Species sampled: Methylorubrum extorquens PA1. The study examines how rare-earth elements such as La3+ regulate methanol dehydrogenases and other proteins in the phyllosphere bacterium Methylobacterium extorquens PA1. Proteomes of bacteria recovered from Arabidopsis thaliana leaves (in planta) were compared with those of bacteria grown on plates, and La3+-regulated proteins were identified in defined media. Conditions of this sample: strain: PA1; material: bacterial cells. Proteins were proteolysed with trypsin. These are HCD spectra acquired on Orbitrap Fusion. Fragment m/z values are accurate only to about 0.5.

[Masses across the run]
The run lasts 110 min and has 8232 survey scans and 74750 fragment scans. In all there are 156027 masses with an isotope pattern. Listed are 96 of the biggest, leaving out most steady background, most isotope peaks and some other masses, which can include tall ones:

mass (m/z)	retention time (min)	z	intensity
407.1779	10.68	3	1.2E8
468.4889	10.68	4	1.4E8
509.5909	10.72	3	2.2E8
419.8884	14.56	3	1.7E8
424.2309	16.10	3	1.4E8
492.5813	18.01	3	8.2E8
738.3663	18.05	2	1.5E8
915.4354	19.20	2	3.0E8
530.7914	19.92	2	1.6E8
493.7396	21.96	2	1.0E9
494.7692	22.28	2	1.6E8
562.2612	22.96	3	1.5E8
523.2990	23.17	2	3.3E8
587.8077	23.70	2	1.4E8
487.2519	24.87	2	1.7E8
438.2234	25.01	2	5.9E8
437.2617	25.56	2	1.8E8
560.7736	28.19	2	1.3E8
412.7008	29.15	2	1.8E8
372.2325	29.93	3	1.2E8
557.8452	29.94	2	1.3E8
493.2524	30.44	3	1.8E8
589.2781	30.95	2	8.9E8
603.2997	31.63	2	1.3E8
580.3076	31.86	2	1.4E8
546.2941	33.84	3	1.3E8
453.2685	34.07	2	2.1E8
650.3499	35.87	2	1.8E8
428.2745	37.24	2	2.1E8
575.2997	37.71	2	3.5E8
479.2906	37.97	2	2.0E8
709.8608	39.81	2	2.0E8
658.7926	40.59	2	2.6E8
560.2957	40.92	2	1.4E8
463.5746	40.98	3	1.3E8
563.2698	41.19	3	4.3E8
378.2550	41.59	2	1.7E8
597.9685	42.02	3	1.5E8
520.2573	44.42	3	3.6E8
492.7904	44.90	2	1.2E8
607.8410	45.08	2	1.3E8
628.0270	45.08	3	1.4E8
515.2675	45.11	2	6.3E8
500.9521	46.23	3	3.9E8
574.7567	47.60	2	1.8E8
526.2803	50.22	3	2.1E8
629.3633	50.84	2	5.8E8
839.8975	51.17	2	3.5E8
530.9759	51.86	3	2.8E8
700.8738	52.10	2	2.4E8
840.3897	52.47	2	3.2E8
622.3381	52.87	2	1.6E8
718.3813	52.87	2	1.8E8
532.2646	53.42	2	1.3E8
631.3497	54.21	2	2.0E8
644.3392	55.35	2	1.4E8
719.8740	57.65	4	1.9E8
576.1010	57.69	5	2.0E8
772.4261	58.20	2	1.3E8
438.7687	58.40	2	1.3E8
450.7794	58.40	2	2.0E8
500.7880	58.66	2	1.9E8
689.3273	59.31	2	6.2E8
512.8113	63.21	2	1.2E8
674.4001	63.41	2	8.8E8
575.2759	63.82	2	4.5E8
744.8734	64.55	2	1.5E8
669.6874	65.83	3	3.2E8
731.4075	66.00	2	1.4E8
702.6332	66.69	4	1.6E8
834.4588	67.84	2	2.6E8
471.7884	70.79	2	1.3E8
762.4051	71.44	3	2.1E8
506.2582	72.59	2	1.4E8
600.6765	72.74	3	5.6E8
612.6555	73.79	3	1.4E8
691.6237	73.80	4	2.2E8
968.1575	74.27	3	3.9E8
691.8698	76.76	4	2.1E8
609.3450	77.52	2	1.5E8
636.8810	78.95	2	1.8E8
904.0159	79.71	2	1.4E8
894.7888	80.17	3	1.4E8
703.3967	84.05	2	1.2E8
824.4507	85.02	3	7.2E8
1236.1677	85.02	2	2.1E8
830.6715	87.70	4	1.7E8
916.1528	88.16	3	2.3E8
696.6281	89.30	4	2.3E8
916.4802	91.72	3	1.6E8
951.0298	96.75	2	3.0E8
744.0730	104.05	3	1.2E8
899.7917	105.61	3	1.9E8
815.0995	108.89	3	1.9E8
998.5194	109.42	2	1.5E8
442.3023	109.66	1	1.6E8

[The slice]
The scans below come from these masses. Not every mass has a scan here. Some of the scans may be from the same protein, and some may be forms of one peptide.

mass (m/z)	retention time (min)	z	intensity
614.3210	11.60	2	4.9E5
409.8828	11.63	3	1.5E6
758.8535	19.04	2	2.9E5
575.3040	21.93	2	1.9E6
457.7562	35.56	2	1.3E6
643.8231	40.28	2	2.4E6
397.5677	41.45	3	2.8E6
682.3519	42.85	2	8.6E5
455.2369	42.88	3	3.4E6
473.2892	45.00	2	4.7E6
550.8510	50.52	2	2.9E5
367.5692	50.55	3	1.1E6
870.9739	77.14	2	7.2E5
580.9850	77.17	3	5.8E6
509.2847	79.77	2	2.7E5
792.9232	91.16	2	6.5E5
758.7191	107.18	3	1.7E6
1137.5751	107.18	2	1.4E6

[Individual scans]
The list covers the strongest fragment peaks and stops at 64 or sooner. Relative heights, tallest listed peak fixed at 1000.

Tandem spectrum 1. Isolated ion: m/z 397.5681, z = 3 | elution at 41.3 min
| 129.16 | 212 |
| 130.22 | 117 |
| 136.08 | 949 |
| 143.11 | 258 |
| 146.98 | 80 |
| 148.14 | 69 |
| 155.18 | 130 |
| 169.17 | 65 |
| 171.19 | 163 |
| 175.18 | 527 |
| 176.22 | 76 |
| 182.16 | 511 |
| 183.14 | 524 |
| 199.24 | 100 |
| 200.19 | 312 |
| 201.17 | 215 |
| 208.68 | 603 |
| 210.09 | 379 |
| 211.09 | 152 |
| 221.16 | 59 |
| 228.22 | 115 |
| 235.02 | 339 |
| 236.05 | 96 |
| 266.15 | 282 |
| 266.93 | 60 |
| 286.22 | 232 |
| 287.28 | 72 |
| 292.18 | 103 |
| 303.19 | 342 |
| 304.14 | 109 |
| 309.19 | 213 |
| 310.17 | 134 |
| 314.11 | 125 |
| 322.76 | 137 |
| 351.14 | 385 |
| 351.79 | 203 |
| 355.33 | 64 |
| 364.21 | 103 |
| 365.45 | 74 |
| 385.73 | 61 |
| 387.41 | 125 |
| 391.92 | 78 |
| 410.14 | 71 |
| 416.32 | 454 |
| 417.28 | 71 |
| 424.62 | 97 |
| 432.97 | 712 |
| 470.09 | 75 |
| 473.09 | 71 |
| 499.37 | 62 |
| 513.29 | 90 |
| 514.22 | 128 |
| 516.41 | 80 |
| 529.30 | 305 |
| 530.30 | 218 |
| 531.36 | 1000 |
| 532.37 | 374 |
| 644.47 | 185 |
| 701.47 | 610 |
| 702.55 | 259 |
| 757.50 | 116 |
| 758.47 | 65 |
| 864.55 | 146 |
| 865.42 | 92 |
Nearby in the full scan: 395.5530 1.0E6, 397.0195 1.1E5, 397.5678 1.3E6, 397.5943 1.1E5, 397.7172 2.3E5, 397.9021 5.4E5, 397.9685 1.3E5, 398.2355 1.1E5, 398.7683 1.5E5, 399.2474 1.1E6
Fragment ions: 531.36 (y4); 136.08 (Y immonium); 432.97 (y7^2); 701.47 (y6); 208.68 (y3^2); 175.18 (y1); 416.32 (y3); 351.14 (y6^2); 532.37 (y4+i); 303.19 (y2); 200.19 (a2); 266.15 (y4^2); 702.55 (y6+i); 286.22 (y2-NH3); 309.19 (b3-H2O); 644.47 (y5); 864.55 (y7); 322.76 (y5^2); 228.22 (b2); 865.42 (y7+i); 391.92 (p-H2O^3); 417.28 (y3+i)
Match: QVVYGIDIKR
How sure: secure
Next best: none found

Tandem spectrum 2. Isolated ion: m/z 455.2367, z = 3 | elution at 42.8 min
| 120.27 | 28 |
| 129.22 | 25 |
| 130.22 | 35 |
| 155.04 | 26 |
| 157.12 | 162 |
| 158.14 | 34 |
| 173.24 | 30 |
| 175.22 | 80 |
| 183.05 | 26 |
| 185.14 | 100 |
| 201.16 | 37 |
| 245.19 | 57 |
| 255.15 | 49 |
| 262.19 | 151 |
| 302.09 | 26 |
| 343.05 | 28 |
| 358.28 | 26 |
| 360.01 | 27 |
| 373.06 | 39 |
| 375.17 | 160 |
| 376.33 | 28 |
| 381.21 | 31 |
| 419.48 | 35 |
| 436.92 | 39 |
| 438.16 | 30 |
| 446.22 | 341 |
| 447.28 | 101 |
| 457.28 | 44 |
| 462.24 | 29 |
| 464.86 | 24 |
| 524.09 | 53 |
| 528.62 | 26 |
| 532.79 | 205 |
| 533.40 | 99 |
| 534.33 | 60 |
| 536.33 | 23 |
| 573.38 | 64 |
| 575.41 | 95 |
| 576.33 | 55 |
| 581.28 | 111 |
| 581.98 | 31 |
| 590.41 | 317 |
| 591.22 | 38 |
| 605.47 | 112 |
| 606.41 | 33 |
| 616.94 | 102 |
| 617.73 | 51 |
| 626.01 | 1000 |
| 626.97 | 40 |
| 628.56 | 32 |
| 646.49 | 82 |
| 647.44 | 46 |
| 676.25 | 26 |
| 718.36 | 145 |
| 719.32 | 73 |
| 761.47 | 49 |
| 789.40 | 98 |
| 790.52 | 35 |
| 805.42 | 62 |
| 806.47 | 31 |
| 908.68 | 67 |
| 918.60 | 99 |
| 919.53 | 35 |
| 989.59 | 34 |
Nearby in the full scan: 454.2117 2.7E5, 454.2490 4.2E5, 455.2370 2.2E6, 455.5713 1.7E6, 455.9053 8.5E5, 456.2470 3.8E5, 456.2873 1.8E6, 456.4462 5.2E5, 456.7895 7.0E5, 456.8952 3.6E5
Fragment ions: 626.01 (y11^2); 446.22 (y4); 590.41 (y10^2); 532.79 (y9^2); 157.12 (a2 or y1-H2O); 375.17 (y3); 262.19 (y2); 718.36 (b6); 581.28 (y10-H2O^2); 616.94 (y11-H2O^2); 447.28 (y4+i); 185.14 (b2); 918.60 (b8); 789.40 (b7); 575.41 (y5); 646.49 (y6); 175.22 (y1); 719.32 (b6+i); 245.19 (y2-NH3); 761.47 (y7); 647.44 (y6+i); 919.53 (b8+i); 790.52 (b7+i); 989.59 (b9); 381.21 (y7^2); 376.33 (y3+i); 358.28 (y3-NH3)
Match: LADRFDAEALSR
How sure: secure
Next best: none found

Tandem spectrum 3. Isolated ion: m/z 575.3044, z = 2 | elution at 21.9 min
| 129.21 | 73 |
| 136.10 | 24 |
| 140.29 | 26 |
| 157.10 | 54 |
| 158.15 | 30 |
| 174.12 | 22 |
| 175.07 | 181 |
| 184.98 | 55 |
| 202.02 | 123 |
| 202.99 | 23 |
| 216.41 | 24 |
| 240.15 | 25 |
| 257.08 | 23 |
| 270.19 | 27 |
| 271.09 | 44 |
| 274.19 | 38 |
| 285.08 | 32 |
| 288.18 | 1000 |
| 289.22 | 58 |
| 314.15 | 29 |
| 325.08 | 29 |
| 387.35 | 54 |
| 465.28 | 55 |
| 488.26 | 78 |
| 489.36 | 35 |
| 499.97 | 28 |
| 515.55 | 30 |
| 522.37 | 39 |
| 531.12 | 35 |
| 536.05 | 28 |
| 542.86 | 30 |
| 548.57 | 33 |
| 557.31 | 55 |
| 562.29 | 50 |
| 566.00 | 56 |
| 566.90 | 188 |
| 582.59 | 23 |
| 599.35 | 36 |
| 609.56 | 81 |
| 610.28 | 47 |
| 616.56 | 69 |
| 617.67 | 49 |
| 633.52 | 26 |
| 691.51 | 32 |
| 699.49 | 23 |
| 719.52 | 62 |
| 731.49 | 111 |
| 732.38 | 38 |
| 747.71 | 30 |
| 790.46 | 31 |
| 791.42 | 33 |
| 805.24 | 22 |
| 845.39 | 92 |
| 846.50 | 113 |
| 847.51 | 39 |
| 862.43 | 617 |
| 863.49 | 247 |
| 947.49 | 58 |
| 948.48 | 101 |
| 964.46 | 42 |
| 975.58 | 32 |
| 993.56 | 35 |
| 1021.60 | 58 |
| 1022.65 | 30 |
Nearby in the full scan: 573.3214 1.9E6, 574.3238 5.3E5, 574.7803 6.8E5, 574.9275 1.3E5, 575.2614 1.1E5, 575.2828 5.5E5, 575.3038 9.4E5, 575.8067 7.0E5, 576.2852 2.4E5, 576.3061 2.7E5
Fragment ions: 288.18 (y2); 862.43 (b7); 863.49 (b7+i); 175.07 (y1); 845.39 (b7-NH3); 129.21 (a1); 157.10 (y1-H2O); 562.29 (b4); 993.56 (y8); 136.10 (Y immonium)
Match: RIYEANDLR
How sure: secure
Next best: none found

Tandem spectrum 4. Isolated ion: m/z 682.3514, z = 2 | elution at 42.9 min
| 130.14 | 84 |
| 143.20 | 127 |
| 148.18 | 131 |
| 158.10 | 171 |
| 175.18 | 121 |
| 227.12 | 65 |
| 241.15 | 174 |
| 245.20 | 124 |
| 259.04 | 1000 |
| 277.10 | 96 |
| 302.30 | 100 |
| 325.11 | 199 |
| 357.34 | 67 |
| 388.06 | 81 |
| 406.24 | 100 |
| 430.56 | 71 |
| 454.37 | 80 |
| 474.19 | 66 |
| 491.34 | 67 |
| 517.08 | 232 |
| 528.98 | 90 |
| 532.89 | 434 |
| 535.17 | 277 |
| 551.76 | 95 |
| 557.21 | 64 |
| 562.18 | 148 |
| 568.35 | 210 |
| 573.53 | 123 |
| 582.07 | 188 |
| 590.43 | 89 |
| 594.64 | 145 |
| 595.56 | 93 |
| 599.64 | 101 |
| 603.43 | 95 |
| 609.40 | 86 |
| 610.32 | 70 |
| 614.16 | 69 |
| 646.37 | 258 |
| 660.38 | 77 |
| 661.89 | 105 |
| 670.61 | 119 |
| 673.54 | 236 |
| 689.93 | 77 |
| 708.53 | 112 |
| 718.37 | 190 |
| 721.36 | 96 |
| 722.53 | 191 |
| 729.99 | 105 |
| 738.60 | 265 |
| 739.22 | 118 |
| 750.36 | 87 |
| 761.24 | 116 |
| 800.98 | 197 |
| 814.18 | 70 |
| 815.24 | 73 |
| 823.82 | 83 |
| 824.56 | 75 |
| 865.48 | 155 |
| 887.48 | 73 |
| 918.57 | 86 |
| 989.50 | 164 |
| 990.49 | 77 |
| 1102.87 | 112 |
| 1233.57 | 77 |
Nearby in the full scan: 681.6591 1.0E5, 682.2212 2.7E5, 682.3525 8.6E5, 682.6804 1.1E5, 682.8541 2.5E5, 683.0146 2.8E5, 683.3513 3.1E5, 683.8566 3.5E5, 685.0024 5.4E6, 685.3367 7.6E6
Same neutral mass as scan 2, at another charge and at about the same time. Recurring here: scan 2's b6, b8, b9, y1, y6, y7, y9^2 and y10^2.
Fragment ions: 532.89 (y9^2); 646.37 (y6); 673.54 (p-H2O^2); 718.37 (b6); 158.10 (y1-NH3); 989.50 (b9); 245.20 (y2-NH3); 175.18 (y1); 761.24 (y7); 603.43 (b5); 590.43 (y10^2); 918.57 (b8); 1233.57 (y11-NH3); 990.49 (b9+i); 357.34 (y3-H2O); 557.21 (y5-H2O)
Match: LADRFDAEALSR
How sure: secure
Next best: none found

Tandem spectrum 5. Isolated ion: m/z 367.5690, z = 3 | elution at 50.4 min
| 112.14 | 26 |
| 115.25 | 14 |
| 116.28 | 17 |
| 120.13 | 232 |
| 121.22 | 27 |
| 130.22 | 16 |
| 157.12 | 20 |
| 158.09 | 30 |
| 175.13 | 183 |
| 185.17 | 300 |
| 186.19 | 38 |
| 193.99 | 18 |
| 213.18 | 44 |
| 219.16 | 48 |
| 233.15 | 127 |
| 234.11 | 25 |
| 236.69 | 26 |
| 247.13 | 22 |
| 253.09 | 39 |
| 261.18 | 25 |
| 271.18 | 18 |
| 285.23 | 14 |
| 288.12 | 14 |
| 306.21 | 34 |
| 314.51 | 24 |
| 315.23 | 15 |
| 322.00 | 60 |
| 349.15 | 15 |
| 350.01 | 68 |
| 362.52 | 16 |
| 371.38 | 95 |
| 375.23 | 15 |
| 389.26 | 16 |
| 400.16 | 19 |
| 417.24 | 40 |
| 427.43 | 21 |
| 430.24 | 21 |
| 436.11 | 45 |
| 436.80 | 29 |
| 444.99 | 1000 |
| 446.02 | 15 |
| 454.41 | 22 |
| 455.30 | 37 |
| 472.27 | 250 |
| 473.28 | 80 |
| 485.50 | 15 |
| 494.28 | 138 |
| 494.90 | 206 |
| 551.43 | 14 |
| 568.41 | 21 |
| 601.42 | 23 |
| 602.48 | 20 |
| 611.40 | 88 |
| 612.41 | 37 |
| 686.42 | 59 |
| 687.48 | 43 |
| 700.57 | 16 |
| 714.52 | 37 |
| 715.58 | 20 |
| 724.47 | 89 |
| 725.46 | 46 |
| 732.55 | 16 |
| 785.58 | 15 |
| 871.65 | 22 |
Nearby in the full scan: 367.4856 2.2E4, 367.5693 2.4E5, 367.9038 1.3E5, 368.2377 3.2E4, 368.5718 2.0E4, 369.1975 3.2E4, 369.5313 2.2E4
Fragment ions: 444.99 (y7^2); 185.17 (a2); 472.27 (y4); 120.13 (F immonium); 175.13 (y1); 494.28 (y8^2); 371.38 (y6^2); 724.47 (y6-NH3); 611.40 (b5-H2O or y5-NH3); 725.46 (y6-NH3+i); 213.18 (b2); 158.09 (y1-NH3); 236.69 (y4^2)
Match: LVFLRPSLR
How sure: secure
Next best: none found

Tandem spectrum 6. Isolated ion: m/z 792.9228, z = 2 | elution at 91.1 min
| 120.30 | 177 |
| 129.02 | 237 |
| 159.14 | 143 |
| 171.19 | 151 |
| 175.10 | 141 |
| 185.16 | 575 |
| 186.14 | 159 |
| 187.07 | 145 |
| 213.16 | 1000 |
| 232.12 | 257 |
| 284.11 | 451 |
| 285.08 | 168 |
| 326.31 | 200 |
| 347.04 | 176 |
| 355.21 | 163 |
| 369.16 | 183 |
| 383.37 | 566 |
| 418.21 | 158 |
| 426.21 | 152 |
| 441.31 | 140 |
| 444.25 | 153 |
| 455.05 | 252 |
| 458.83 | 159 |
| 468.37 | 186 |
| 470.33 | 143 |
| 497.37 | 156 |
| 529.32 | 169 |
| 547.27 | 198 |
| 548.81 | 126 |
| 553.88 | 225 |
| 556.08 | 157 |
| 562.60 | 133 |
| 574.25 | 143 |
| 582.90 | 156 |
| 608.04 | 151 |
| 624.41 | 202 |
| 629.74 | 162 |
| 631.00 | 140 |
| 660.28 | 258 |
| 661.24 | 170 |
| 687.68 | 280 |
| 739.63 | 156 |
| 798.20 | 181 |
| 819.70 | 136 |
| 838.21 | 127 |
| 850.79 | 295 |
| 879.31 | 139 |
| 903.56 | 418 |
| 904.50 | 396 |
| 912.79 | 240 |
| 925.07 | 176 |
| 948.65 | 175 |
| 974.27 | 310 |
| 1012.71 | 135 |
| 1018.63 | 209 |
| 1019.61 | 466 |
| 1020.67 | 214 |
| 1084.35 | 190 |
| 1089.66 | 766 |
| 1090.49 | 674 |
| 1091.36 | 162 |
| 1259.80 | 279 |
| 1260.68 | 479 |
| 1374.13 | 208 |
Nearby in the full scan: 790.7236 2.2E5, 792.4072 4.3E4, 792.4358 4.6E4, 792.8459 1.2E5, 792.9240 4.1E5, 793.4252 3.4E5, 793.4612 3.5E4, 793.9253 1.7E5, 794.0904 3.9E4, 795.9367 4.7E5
Fragment ions: 213.16 (b2); 1089.66 (y10); 185.16 (a2); 383.37 (b4); 903.56 (y8); 1259.80 (y12); 660.28 (y6); 232.12 (y2); 1018.63 (y9); 326.31 (b3); 547.27 (y5); 468.37 (a5); 347.04 (y3); 529.32 (y5-H2O); 418.21 (y4); 739.63 (b8); 159.14 (W immonium); 175.10 (y1)
Match: LVLGIADGWLEADGR
How sure: secure
Next best: none found

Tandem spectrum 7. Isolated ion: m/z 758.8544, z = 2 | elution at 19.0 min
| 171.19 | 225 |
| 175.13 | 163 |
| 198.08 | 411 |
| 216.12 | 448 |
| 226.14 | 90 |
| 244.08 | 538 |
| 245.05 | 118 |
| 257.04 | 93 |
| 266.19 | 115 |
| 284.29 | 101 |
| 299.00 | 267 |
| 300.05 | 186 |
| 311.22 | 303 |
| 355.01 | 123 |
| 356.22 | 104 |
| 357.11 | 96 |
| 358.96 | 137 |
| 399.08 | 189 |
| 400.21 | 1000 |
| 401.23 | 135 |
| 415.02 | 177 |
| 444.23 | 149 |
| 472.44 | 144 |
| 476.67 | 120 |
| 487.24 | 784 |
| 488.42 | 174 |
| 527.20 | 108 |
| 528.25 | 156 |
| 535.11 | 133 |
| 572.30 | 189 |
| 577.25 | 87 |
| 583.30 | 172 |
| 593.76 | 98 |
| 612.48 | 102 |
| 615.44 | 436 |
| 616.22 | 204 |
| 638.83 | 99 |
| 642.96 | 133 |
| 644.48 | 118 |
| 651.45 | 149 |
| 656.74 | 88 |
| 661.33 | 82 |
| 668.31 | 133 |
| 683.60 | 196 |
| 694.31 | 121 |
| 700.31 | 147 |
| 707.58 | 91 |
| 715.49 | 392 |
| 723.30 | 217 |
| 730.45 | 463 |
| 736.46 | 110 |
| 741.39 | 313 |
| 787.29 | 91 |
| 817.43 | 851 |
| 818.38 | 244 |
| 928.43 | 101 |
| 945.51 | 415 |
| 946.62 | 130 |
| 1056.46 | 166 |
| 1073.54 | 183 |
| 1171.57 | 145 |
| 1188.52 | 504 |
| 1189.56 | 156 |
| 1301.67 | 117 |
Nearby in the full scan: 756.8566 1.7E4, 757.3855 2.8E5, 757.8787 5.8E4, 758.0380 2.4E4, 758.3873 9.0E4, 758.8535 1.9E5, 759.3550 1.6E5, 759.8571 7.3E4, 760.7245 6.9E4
Fragment ions: 400.21 (y3); 817.43 (y8); 487.24 (y4); 1188.52 (y11); 730.45 (y7); 216.12 (b2); 615.44 (y6); 945.51 (y9); 198.08 (b2-H2O); 311.22 (b3-H2O); 818.38 (y8+i); 572.30 (b5); 1073.54 (y10); 488.42 (y4+i); 1056.46 (y10-NH3); 175.13 (y1); 1189.56 (y11+i); 651.45 (y12^2); 444.23 (b4); 700.31 (b6); 1171.57 (y11-NH3); 401.23 (y3+i); 946.62 (y9+i); 1301.67 (y12); 928.43 (y9-NH3); 787.29 (b7)
Match: (+57.02)-ASLDQQSDGASPQR
How sure: uncertain
Next best: none found

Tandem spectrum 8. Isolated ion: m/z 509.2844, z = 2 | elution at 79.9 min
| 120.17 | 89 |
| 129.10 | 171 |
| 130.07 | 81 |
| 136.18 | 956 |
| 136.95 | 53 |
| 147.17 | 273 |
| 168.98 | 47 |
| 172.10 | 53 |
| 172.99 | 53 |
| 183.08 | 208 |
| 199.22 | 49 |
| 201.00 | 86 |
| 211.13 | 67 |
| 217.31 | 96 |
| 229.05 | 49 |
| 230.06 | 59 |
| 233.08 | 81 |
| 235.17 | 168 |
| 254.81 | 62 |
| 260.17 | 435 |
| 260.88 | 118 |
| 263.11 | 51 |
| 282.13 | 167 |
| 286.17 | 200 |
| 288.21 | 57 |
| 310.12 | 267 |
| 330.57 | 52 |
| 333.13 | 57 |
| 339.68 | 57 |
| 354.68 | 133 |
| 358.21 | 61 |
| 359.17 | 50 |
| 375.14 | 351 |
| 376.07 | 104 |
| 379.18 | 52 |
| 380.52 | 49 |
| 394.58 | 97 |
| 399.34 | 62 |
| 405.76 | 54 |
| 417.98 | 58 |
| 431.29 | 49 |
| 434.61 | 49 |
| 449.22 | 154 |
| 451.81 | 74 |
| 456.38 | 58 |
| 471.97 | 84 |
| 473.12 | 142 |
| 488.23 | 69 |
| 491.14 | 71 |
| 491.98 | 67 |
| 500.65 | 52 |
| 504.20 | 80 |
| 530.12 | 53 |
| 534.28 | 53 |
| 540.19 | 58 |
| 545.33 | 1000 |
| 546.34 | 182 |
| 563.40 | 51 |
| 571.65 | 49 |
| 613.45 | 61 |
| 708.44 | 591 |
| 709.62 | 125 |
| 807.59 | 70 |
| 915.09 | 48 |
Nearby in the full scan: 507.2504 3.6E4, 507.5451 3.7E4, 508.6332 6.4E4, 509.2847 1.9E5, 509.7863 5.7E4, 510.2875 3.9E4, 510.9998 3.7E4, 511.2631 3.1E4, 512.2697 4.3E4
Fragment ions: 545.33 (y5); 136.18 (Y immonium); 708.44 (y6); 260.17 (y2); 375.14 (y3); 147.17 (y1); 310.12 (b3); 183.08 (a2); 546.34 (y5+i); 129.10 (y1-H2O); 282.13 (a3); 473.12 (b4); 354.68 (y6^2); 709.62 (y6+i); 376.07 (y3+i); 488.23 (y4); 211.13 (b2); 358.21 (y3-NH3); 530.12 (b5)
Match: (-17.03)-QVVYGIDIK
How sure: secure
Next best: none found

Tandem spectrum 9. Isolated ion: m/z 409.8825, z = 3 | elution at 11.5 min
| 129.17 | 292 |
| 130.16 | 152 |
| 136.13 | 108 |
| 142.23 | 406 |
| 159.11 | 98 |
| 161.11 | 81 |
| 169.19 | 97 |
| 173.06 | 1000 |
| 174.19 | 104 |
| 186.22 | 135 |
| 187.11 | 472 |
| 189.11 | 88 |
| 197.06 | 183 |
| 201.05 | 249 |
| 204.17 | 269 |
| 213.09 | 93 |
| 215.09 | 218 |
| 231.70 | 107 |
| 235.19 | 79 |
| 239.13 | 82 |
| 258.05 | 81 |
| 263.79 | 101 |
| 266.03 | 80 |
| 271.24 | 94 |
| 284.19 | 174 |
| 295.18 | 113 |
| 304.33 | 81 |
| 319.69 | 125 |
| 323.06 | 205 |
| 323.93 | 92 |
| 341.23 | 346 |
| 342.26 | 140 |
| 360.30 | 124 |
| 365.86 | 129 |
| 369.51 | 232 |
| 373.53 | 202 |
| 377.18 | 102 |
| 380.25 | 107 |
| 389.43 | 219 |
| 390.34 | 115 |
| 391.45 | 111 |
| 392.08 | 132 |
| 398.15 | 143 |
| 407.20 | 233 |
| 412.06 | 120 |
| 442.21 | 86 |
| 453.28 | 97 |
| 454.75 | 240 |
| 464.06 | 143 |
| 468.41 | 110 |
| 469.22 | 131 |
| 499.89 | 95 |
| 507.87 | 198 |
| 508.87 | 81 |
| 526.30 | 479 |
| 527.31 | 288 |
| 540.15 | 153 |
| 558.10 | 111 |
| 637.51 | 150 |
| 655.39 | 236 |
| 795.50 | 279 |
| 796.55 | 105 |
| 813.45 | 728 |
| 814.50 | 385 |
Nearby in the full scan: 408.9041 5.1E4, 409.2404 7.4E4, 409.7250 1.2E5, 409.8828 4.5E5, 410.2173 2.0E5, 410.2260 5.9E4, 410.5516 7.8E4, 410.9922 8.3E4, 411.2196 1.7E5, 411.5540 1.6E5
Fragment ions: 813.45 (y9); 526.30 (y6); 187.11 (a2 or y2-NH3); 814.50 (y9+i); 341.23 (y3); 129.17 (y1-H2O); 204.17 (y2); 655.39 (y7); 407.20 (y9^2); 215.09 (b2); 284.19 (b3-H2O); 464.06 (y10^2); 469.22 (y5); 558.10 (y12^2); 380.25 (b8^2); 263.79 (y6^2); 235.19 (y5^2)
Match: ITSIGTEGGAHGK
How sure: secure
Next best: none found

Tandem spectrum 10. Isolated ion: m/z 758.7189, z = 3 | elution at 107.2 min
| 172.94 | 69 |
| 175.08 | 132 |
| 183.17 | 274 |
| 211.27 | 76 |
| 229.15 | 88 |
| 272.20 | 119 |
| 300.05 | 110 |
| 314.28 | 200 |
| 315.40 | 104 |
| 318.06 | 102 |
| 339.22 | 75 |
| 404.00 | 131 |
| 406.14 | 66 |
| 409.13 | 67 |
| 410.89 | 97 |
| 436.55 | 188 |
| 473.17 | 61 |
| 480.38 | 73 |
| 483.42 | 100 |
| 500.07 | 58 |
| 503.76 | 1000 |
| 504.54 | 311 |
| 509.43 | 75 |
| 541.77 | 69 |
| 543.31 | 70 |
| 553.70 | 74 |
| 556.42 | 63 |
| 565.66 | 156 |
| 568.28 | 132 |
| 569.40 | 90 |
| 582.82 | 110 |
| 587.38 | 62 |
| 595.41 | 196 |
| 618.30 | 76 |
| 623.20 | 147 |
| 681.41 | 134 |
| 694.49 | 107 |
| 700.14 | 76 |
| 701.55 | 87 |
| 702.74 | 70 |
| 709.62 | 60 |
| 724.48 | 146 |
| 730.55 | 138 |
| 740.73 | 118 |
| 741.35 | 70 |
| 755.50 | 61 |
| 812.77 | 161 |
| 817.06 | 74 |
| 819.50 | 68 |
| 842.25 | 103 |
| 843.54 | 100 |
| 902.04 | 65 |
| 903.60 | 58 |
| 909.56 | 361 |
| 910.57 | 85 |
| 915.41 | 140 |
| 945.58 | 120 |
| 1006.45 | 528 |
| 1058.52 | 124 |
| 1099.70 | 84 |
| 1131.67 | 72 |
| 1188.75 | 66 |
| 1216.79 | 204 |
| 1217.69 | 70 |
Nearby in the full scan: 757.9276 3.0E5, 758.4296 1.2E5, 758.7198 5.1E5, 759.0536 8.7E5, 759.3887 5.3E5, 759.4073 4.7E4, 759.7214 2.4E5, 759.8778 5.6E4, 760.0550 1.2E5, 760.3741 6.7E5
Fragment ions: 503.76 (y8^2); 1006.45 (y8); 909.56 (y7); 1216.79 (y10); 681.41 (y5); 175.08 (y1); 568.28 (y4); 1058.52 (b11); 945.58 (b10); 272.20 (a3 or y2-H2O); 300.05 (b3); 910.57 (y7+i); 1217.69 (y10+i); 473.17 (b10^2)
Match: GELFGAGNAQLPLPPMLMFDR
How sure: secure
Next best: none found

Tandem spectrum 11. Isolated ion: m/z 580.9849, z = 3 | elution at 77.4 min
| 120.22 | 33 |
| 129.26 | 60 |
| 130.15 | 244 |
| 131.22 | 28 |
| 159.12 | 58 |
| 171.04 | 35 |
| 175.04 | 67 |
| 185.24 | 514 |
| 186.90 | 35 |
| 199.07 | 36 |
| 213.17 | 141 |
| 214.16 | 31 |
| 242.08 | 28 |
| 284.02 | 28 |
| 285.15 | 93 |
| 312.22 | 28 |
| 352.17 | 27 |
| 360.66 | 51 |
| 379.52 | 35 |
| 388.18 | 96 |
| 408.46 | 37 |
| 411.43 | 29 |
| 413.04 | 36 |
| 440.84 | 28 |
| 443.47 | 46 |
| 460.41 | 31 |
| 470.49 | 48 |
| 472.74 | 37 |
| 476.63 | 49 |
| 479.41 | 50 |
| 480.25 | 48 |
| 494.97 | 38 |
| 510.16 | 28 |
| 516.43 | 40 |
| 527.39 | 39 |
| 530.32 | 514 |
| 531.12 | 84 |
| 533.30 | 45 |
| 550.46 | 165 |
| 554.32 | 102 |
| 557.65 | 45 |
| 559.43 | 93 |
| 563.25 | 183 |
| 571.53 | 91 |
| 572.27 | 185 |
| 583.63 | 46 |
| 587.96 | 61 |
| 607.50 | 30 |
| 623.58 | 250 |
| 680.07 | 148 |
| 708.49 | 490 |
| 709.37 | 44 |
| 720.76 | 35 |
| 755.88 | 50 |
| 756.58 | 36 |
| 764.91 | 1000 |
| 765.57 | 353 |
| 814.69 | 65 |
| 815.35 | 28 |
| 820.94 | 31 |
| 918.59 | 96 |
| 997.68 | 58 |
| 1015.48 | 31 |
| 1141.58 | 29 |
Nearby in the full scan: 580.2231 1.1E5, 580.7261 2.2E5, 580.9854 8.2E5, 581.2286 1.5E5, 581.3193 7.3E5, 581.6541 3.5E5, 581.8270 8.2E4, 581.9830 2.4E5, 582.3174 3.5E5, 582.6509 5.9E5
Relative to scan 6, the neutral mass is about 156.10 Da heavier. Shared peaks include scan 6's b2 and y1. Shifted by that mass: scan 6's y2 to 388.18 (y3 here).
Fragment ions: 764.91 (y14^2); 185.24 (a2); 530.32 (y9^2); 708.49 (y13^2); 623.58 (y11^2); 680.07 (y12^2); 213.17 (b2); 388.18 (y3); 175.04 (y1); 587.96 (y10^2); 159.12 (W immonium); 352.17 (y6^2)
Match: LVLGIADGWLEADGRR
How sure: secure
Next best: none found

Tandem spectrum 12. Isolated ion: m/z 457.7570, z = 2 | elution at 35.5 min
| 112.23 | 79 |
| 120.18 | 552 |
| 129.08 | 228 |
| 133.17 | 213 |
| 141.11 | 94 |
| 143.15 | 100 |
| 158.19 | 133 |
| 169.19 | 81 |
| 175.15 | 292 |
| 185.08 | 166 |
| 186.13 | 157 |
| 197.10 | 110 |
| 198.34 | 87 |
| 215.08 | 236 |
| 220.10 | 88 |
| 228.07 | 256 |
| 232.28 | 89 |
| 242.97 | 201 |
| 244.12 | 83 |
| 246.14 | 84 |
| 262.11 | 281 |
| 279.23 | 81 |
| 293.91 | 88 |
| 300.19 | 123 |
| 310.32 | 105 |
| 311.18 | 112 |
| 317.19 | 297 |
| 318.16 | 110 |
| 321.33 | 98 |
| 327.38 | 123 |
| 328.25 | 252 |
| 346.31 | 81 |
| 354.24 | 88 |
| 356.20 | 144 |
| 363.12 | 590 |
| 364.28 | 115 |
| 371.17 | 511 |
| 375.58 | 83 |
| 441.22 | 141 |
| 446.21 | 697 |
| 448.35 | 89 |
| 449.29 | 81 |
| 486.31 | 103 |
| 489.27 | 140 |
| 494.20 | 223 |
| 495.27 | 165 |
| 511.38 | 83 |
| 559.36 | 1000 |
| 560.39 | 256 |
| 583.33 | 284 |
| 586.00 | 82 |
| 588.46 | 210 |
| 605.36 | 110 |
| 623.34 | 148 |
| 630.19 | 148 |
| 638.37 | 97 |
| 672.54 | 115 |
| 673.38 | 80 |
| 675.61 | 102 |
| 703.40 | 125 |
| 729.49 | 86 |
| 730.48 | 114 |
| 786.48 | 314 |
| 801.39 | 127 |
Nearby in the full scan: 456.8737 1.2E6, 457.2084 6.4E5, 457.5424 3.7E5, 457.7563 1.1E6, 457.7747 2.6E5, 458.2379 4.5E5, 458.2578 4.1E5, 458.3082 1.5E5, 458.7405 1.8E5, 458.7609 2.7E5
Fragment ions: 559.36 (y5); 446.21 (y4); 786.48 (y8); 317.19 (y3); 175.15 (y1); 560.39 (y5+i); 215.08 (a4); 129.08 (b2); 186.13 (b3); 356.20 (b5); 158.19 (a3 or y1-NH3); 300.19 (y3-NH3); 672.54 (y6); 729.49 (y7); 246.14 (y2)
Match: GAGGLLEAAR
How sure: secure
Next best: none found

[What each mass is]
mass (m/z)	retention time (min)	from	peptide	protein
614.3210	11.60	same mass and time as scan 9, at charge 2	ITSIGTEGGAHGK	fabA
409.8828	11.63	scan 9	ITSIGTEGGAHGK	fabA
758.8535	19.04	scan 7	(+57.02)-ASLDQQSDGASPQR (uncertain)	fabA, if the peptide is right
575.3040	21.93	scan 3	RIYEANDLR	fabA
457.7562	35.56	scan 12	GAGGLLEAAR	DUF58 domain-containing protein (A0A2N9AKY3)
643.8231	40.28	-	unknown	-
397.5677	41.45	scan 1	QVVYGIDIKR	fabA
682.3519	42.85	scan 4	LADRFDAEALSR	DUF58 domain-containing protein (A0A2N9AKY3)
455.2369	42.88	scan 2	LADRFDAEALSR	DUF58 domain-containing protein (A0A2N9AKY3)
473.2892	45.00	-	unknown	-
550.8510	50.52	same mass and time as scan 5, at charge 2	LVFLRPSLR	DUF58 domain-containing protein (A0A2N9AKY3)
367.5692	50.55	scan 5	LVFLRPSLR	DUF58 domain-containing protein (A0A2N9AKY3)
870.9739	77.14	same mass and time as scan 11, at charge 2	LVLGIADGWLEADGRR	fabA
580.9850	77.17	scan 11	LVLGIADGWLEADGRR	fabA
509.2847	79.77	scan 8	(-17.03)-QVVYGIDIK	fabA
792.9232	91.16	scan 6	LVLGIADGWLEADGR	fabA
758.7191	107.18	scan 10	GELFGAGNAQLPLPPMLMFDR	fabA
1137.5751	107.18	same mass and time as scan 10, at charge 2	GELFGAGNAQLPLPPMLMFDR	fabA

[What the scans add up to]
- Scans 1, 3, 6, 8, 9, 10 and 11: 7 peptides of 3-hydroxydecanoyl-[acyl-carrier-protein] dehydratase (fabA, A0A1S1P7Z1, Methylorubrum extorquens). These scans cover residues 30-63, 135-144 and 150-173 of its 179 residues. Scan 7 may belong here too.
- Scans 2, 4, 5 and 12: 3 peptides of DUF58 domain-containing protein (TK0001_1310, A0A2N9AKY3, Methylorubrum extorquens). These scans cover residues 162-171, 239-247 and 275-286 of its 291 residues.